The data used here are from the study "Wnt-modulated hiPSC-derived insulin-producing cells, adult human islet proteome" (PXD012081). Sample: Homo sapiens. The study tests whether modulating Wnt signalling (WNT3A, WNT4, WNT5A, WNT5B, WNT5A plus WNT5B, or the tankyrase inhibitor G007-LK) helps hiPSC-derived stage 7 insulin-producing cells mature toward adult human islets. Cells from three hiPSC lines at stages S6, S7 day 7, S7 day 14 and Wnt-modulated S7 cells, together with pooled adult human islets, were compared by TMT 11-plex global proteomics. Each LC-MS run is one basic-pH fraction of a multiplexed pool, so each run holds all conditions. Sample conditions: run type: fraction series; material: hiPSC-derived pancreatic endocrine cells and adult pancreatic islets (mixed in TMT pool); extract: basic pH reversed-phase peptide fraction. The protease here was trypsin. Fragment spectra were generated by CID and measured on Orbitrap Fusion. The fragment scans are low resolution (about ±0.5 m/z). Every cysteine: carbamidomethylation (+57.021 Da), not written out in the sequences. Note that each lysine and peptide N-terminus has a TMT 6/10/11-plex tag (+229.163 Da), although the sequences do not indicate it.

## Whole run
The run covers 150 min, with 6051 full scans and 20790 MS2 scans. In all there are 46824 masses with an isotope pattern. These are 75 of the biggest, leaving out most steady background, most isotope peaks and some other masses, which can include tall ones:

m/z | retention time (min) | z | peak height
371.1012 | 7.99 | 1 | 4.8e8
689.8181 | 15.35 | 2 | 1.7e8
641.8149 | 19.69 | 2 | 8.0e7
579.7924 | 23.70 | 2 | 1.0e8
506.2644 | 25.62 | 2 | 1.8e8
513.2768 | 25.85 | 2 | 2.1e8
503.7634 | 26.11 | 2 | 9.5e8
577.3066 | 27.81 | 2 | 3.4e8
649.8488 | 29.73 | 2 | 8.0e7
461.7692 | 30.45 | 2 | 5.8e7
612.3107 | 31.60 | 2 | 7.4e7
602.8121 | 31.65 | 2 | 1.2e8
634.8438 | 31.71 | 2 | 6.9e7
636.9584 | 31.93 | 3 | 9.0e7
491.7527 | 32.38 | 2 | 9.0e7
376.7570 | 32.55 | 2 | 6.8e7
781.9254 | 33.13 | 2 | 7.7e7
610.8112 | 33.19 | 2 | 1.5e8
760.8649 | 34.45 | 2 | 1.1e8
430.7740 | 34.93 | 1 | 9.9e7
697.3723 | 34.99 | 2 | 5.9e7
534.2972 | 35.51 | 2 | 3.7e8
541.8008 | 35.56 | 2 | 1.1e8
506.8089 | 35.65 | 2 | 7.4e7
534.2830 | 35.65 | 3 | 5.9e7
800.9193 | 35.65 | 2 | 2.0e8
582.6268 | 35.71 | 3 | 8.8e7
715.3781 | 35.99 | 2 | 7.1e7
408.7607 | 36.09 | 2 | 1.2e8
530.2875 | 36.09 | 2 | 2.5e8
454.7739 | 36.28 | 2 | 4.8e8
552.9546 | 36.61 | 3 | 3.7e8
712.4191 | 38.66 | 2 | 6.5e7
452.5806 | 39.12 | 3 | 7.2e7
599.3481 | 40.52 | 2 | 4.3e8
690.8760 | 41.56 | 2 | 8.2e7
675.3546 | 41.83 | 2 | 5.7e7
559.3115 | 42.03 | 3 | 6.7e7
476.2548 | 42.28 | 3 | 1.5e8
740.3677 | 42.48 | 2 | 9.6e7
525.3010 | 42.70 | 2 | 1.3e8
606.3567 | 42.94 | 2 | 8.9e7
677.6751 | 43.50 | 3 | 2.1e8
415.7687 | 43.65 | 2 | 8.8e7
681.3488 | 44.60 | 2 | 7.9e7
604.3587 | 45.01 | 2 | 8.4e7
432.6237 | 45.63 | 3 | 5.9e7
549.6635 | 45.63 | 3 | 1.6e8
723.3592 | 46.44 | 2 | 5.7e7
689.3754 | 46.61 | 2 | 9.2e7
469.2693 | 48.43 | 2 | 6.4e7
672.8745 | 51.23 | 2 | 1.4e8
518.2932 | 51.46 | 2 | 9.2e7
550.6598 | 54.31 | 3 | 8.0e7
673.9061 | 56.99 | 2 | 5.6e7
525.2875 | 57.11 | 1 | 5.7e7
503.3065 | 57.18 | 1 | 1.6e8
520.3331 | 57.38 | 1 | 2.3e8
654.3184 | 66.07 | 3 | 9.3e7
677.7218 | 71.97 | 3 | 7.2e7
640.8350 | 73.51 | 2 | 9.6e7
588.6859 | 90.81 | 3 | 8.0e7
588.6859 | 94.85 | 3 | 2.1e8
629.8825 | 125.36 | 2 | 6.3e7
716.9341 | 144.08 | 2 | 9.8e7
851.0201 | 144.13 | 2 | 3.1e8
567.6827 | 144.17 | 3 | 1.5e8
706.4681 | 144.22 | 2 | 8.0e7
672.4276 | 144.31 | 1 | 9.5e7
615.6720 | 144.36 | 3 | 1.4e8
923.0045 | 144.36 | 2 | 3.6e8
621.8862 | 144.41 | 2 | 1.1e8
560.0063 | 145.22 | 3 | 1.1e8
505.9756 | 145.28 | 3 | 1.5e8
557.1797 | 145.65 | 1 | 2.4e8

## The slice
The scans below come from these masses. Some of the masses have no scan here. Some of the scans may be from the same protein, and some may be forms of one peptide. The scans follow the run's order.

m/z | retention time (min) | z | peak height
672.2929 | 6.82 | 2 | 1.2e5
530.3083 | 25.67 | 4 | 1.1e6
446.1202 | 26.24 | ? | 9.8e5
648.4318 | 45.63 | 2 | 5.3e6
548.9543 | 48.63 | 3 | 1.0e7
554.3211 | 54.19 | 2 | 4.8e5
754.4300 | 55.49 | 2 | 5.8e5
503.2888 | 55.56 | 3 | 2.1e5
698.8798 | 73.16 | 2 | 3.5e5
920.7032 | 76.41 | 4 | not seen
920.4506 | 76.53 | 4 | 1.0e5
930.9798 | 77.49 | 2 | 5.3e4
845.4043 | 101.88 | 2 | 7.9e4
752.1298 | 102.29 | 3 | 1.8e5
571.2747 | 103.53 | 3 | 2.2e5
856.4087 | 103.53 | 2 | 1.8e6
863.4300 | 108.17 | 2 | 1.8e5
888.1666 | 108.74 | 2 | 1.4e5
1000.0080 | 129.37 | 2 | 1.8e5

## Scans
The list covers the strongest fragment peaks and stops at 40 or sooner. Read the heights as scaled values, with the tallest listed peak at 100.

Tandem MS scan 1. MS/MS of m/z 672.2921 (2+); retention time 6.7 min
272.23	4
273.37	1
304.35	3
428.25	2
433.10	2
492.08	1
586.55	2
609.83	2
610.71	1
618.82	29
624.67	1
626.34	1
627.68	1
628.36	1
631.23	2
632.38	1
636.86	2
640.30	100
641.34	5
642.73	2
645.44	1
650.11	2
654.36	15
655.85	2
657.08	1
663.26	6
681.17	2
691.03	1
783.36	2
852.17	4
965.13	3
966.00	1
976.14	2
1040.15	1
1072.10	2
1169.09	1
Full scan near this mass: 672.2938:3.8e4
Interpreted peaks:
y2 +ER: 304.35
y7: 852.17
p-H2O(2+): 663.26
Suggested sequence: M[Oxidation]DACSTEER
Confidence: 90%
Other possibilities: -
Protein: Secretagogin (SCGN, O76038)

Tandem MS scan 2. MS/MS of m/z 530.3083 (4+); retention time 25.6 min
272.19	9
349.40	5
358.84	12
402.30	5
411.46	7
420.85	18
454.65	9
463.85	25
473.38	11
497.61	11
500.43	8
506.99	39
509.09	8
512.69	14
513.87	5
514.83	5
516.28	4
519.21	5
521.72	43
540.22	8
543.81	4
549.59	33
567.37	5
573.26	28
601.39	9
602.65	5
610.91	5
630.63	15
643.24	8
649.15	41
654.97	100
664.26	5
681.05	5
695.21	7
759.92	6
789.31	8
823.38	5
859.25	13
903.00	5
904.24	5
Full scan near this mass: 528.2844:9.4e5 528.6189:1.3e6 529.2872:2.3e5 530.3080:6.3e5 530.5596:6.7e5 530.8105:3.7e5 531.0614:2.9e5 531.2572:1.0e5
Interpreted peaks:
y3 +INR: 402.30
y4 +A: 473.38
y5 +Q: 601.39
b5(2+): 630.63
b6(2+) +E: 695.21
b7(3+) +E: 506.99
b8(3+) +Q: 549.59
b9(2+) +A: 859.25
b9(3+): 573.26
b11(3+) +IN: 649.15
y2-NH3: 272.19
b6(3+) or b2-H2O(2+): 463.85
Suggested sequence: KKEGEEEQAINR
Confidence: 99%
Other possibilities: -
Protein: HEAT repeat-containing protein 1 (HEATR1, Q9H583)

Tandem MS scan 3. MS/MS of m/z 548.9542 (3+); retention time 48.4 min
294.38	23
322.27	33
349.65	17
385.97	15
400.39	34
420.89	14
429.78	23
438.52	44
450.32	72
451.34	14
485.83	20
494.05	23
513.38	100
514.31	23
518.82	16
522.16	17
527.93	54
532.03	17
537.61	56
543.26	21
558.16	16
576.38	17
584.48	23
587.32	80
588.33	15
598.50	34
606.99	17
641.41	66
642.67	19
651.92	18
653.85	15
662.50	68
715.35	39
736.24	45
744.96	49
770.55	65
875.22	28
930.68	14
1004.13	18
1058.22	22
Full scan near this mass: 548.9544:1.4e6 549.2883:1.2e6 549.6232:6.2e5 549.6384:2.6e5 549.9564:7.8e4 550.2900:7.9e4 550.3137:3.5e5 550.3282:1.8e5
Interpreted peaks:
y2 +FR: 322.27
y3 +Q: 450.32
y4 +H: 587.32
y4(2+): 294.38
y5 +Q: 715.35
y6 +C: 875.22
y6(2+): 438.52
y10(2+): 651.92
b2 +LG: 400.39
b3 +I: 513.38
b4 +Q: 641.41
b5 +E: 770.55
b5(2+): 385.97
b6 +C: 930.68
b8(2+) +QH: 598.50
b9(2+) +Q: 662.50
b10(2+) +F: 736.24
p-H2O(3+): 543.26
y3 M+1: 451.34
b3 M+1: 514.31
y4 M+1: 588.33
Suggested sequence: LGIQECQHQFR
Confidence: 50%
Other possibilities: IGIQECQHQFR 50%
Protein: Proto-oncogene Wnt-3 (WNT3, P56703) (or a close relative)

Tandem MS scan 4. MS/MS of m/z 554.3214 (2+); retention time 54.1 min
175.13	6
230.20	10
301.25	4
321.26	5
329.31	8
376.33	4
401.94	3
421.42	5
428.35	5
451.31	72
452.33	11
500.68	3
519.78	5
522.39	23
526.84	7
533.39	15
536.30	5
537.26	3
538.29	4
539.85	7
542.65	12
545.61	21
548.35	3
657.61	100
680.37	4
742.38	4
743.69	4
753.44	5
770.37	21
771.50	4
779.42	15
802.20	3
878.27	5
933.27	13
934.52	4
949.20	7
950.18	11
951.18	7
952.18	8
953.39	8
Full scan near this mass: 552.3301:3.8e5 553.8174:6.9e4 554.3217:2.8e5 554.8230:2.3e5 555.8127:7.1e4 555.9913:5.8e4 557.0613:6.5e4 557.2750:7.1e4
Interpreted peaks:
y1 +R: 175.13
y3 +LY: 451.31
y5 +ND: 680.37
y6 +V: 779.42
b1 +V: 329.31
b2 +V: 428.35
b4 +ND: 657.61
b5 +L: 770.37
y2-NH3: 321.26
y4-H2O: 548.35
b5-NH3: 753.44
a1: 301.25
p-H2O(2+): 545.61
y3 M+1: 452.33
b5 M+1: 771.50
Suggested sequence: VVNDLYR
Confidence: 99%
Other possibilities: -
Protein: Protein LRATD2 (LRATD2, Q96KN1)

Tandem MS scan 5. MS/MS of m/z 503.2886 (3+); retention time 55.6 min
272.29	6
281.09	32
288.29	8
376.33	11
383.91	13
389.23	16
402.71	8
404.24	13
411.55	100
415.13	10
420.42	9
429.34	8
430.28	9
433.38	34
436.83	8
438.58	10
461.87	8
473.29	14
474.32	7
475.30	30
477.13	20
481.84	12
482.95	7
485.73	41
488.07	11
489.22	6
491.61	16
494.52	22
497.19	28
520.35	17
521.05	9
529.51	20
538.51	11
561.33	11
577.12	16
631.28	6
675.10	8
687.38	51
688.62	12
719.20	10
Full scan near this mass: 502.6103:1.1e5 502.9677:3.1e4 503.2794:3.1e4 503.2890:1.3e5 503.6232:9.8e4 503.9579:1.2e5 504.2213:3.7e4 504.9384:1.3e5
Interpreted peaks:
y1 +K: 376.33
y2 +G: 433.38
y3 +Q: 561.33
y5(2+) +PY: 411.55
y6(2+) +T: 461.87
b3 +GEG: 473.29
b5 +LT: 687.38
b6-H2O(2+): 383.91
b8-H2O(2+): 529.51
Suggested sequence: GEGLTPYQGK
Confidence: 99%
Other possibilities: -
Protein: Zinc finger CCHC domain-containing protein 24 (ZCCHC24, Q8N2G6)

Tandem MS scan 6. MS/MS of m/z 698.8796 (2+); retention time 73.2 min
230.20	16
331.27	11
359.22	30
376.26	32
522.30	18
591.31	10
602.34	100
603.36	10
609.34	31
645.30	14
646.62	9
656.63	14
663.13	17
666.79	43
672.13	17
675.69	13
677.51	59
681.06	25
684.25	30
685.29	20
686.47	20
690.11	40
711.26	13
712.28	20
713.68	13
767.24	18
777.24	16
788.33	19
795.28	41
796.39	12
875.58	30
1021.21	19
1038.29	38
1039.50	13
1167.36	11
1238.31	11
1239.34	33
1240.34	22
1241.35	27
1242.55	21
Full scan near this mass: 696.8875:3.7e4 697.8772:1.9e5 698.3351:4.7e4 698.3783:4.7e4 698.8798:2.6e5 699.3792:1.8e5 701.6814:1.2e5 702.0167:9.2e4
Interpreted peaks:
y1 +K: 376.26
y3 +PE: 602.34
y4 +W: 788.33
y5 +S: 875.58
y6 +Y: 1038.29
b1 +E: 359.22
b2 +Y: 522.30
b3 +S: 609.34
b4 +W: 795.28
b3-H2O: 591.31
b4-H2O: 777.24
a1: 331.27
p-H2O(2+): 690.11
y3 M+1: 603.36
b4 M+1: 796.39
Suggested sequence: EYSWPEK
Confidence: 99%
Other possibilities: -
Protein: Suppressor of fused homolog (SUFU, Q9UMX1)

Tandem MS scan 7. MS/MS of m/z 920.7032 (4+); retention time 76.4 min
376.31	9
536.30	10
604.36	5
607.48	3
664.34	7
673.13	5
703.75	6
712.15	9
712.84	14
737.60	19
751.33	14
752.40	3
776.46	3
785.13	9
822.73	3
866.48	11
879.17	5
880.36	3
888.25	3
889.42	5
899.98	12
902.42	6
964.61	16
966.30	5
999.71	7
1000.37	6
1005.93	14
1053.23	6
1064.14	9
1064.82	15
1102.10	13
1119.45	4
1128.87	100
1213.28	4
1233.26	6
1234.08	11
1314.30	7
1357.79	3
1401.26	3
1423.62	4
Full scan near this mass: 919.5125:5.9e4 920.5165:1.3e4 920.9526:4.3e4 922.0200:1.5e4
Interpreted peaks:
y1 +K: 376.31
y2 +C: 536.30
y3 +Q: 664.34
y4 +S: 751.33
y6 +SQ: 966.30
y10: 1423.62
y10(2+): 712.84
y11(2+) +Q: 776.46
b4: 604.36
b10(2+): 737.60
b13(2+) +PEV: 899.98
b14(2+) +E: 964.61
b16(2+) +AE: 1064.82
b17(2+) +Q: 1128.87
b19(2+) +PL: 1234.08
y4 M+1: 752.40
Suggested sequence: STAN[Deamidated]GPDKNEPEVEAEQPLCSSQSQCK via the M+1 peak
Confidence: 85%
Other possibilities: -
Protein: Gem-associated protein 5 (GEMIN5, Q8TEQ6)

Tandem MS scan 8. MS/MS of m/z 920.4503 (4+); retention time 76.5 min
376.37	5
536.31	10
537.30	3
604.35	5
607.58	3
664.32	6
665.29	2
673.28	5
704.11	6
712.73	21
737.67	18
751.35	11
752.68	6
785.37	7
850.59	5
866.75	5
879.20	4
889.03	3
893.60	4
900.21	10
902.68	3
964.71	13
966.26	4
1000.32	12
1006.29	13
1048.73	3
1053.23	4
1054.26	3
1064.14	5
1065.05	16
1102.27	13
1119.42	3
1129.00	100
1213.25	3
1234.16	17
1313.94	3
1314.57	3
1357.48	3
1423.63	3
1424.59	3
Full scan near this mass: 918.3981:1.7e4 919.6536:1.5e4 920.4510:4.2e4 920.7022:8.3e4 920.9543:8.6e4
Interpreted peaks:
y2 +CK: 536.31
y3 +Q: 664.32
y4 +S: 751.35
y6 +SQ: 966.26
y10: 1423.63
y10(2+): 712.73
b4: 604.35
b10(2+): 737.67
b12(2+) +PE: 850.59
b13(2+) +V: 900.21
b14(2+) +E: 964.71
b15(2+) +A: 1000.32
b17(2+) +EQ: 1129.00
b20(2+) +PLC: 1313.94
y2 M+1: 537.30
y3 M+1: 665.29
y10 M+1: 1424.59
Suggested sequence: STAN[Deamidated]GPDKNEPEVEAEQPLCSSQSQCK
Confidence: 90%
Other possibilities: -
Protein: Gem-associated protein 5 (GEMIN5, Q8TEQ6)

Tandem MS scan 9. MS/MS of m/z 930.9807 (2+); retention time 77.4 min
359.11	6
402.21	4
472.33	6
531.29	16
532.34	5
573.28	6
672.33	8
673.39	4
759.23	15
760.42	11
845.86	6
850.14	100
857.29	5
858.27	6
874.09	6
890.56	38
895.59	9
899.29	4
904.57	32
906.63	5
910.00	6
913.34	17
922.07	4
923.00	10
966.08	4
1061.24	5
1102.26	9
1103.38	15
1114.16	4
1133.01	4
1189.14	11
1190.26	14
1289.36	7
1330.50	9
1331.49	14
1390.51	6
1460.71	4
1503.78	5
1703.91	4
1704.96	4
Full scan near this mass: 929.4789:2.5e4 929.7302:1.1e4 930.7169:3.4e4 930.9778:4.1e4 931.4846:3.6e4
Interpreted peaks:
y4: 402.21
y5 +E: 531.29
y8 +DIN[Deamidated]: 874.09
y11 +SNN: 1189.14
b1 +E: 359.11
b2 +L: 472.33
b3 +T: 573.28
b4 +V: 672.33
b10: 1330.50
y8-NH3: 857.29
y7 or b5: 759.23
y10 or b8: 1102.26
p-H2O(2+): 922.07
y5 M+1: 532.34
b4 M+1: 673.39
Suggested sequence: ELTVSNNDIN[Deamidated]EAGVR
Confidence: 55%
Other possibilities: ELTVSN[Deamidated]NDINEAGVR 35%; ELTVSNN[Deamidated]DINEAGVR 5%
Protein: Ribonuclease inhibitor (RNH1, P13489)

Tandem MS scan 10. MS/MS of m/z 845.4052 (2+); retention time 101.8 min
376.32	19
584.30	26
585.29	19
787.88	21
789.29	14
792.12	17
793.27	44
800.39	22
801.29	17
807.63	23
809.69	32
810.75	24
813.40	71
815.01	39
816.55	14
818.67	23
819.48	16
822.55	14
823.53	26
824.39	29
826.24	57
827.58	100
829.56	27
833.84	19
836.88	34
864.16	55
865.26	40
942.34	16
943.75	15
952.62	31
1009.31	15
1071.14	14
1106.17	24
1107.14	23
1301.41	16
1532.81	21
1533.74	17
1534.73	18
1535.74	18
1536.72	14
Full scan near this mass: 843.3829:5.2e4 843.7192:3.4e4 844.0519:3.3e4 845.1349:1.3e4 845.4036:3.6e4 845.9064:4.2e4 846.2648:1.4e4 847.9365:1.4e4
Interpreted peaks:
y4: 584.30
y6 +LE: 826.24
b5: 864.16
b7 +LE: 1106.17
Suggested sequence: CTEEDLEFYVR
Confidence: 60%
Other possibilities: -
Protein: Intraflagellar transport protein 52 homolog (IFT52, Q9Y366), if the peptide is right

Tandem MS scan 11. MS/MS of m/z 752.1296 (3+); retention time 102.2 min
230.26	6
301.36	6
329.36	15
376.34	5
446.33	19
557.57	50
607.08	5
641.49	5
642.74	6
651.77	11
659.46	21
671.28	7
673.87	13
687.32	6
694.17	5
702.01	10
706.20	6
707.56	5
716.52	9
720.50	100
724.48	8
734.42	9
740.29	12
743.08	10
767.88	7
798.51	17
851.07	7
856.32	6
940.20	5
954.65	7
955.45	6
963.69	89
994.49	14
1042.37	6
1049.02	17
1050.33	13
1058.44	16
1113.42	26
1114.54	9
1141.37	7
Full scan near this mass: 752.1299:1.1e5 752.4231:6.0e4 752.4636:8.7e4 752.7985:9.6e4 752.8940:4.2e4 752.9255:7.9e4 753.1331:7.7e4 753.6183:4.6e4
Interpreted peaks:
y1 +K: 376.34
y4 +PVS: 659.46
y6 +PK: 1113.42
y6(2+): 557.57
y7(2+) +V: 607.08
y9(2+) +NS: 707.56
y12(2+) +SVT: 851.07
y14(2+) +PQ: 963.69
y14(3+): 642.74
b5: 740.29
b8 +TNS: 1042.37
b9 +V: 1141.37
b14(2+): 940.20
y14-H2O(2+): 954.65
b11(2+) or y11-H2O(2+): 798.51
y6 M+1: 1114.54
Suggested sequence: VPQSVTNSVPKPVSK
Confidence: 99%
Other possibilities: -
Protein: Rho GTPase-activating protein 32 (ARHGAP32, A7KAX9)

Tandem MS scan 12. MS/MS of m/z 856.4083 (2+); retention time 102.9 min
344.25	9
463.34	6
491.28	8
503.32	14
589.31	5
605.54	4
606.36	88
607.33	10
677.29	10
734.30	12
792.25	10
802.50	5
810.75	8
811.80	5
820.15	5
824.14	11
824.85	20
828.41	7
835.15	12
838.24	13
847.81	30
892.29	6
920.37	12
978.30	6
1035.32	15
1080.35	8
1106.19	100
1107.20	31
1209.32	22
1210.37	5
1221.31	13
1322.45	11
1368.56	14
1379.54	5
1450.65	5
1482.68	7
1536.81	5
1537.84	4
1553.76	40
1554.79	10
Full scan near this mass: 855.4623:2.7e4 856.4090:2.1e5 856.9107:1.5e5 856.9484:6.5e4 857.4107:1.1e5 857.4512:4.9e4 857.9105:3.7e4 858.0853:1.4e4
Interpreted peaks:
y5: 503.32
y7 +CE: 792.25
y8 +W: 978.30
y9 +G: 1035.32
y10 +A: 1106.19
y11 +D: 1221.31
y12 +F: 1368.56
b1 +N: 344.25
b2 +F: 491.28
b3 +D: 606.36
b4 +A: 677.29
b5 +G: 734.30
b6 +W: 920.37
b7 +C: 1080.35
b8 +E: 1209.32
b9 +I: 1322.45
b10 +G: 1379.54
b11 +A: 1450.65
b3-NH3: 589.31
a2: 463.34
a6: 892.29
b3 M+1: 607.33
y10 M+1: 1107.20
b8 M+1: 1210.37
Suggested sequence: NFDAGWCEIGASR
Confidence: 99%
Other possibilities: -
Protein: Carboxypeptidase B (CPB1, P15086)

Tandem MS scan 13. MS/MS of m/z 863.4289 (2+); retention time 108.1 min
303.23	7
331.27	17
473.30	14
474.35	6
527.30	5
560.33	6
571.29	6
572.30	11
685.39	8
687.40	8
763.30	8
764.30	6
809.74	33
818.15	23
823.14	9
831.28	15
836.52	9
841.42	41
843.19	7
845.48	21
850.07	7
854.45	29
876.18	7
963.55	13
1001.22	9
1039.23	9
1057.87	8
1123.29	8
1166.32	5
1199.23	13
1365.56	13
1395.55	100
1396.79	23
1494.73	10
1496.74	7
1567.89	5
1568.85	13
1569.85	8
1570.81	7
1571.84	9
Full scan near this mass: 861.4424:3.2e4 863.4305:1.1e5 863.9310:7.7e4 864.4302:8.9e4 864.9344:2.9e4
Interpreted peaks:
y6: 763.30
y7 +L: 876.18
y8 +Y: 1039.23
y9 +C: 1199.23
y11 +PV: 1395.55
b1 +T: 331.27
b3 +PV: 527.30
b4 +C: 687.40
b6 +YL: 963.55
b7 +C: 1123.29
b9 +LE: 1365.56
b10 +E: 1494.73
a1: 303.23
p-H2O(2+): 854.45
Suggested sequence: TPVCYLCLEEGR
Confidence: 99%
Other possibilities: -
Protein: Tripartite motif-containing protein 67 (TRIM67, Q6ZTA4)

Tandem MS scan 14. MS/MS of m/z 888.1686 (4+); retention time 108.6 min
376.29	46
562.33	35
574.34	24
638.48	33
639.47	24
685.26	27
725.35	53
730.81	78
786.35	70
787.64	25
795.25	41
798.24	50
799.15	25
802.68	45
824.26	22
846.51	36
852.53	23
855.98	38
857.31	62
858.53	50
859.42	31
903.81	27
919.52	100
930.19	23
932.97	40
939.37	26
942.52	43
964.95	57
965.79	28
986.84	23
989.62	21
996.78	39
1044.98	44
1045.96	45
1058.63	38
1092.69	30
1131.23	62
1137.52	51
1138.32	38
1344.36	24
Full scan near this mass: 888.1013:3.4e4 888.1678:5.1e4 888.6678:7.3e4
Interpreted peaks:
y1 +K: 376.29
y3 +AD: 562.33
y4 +Y: 725.35
y6 +GH: 919.52
y9(2+) +PQM: 638.48
b5: 795.25
b12(2+): 964.95
b15(2+) +QGC: 1137.52
b19(2+): 1344.36
b23(3+): 1058.63
y15(2+) or b21(3+): 996.78
Suggested sequence: SFESDKCFPCPDQGCPQMGHYADK via the M+1 peak
Confidence: 90%
Other possibilities: -
Protein: Inactive pancreatic lipase-related protein 1 (PNLIPRP1, P54315)

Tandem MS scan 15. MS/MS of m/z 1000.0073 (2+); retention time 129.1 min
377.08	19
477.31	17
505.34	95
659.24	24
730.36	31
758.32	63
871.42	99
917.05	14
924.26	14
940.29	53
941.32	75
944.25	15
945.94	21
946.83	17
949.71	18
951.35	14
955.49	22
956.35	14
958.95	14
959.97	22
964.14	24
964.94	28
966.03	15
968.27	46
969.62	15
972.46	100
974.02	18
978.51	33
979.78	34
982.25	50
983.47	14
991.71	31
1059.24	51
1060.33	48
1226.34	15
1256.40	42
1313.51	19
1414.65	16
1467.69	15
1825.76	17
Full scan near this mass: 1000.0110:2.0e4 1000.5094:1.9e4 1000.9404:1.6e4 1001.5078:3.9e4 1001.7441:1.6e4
Interpreted peaks:
y7: 940.29
a5: 659.24
Suggested sequence: GGNQTSGIDFFITQER
Confidence: 60%
Other possibilities: -
Protein: Nonsense-mediated mRNA decay factor SMG9 (SMG9, Q9H0W8), if the peptide is right

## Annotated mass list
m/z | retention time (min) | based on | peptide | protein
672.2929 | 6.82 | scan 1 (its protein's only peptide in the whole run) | M[Oxidation]DACSTEER | SCGN (rests on one peptide)
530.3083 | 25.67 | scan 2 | KKEGEEEQAINR | HEATR1
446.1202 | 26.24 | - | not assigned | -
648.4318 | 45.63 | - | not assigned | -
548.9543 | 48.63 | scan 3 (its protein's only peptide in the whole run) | LGIQECQHQFR (I or L uncertain) | WNT3 (or a close relative) (rests on one peptide)
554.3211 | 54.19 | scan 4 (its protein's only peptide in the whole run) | VVNDLYR | LRATD2 (rests on one peptide)
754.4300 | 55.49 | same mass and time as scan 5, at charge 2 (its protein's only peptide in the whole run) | GEGLTPYQGK | ZCCHC24 (rests on one peptide)
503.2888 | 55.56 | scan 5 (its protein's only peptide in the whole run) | GEGLTPYQGK | ZCCHC24 (rests on one peptide)
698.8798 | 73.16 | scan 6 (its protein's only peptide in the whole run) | EYSWPEK | SUFU (rests on one peptide)
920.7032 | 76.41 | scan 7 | STAN[Deamidated]GPDKNEPEVEAEQPLCSSQSQCK via the M+1 peak | GEMIN5
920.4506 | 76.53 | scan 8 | STAN[Deamidated]GPDKNEPEVEAEQPLCSSQSQCK | GEMIN5
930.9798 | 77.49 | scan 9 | ELTVSNNDIN[Deamidated]EAGVR (site uncertain) | RNH1
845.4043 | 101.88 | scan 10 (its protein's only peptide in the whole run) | CTEEDLEFYVR (uncertain) | IFT52, if the peptide is right (rests on one peptide)
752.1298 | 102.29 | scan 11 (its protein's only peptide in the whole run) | VPQSVTNSVPKPVSK | ARHGAP32 (rests on one peptide)
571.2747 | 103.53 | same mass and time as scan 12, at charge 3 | NFDAGWCEIGASR | CPB1
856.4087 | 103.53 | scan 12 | NFDAGWCEIGASR | CPB1
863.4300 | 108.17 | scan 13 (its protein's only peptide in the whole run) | TPVCYLCLEEGR | TRIM67 (rests on one peptide)
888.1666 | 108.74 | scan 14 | SFESDKCFPCPDQGCPQMGHYADK via the M+1 peak | PNLIPRP1
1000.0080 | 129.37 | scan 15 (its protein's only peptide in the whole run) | GGNQTSGIDFFITQER (uncertain) | SMG9, if the peptide is right (rests on one peptide)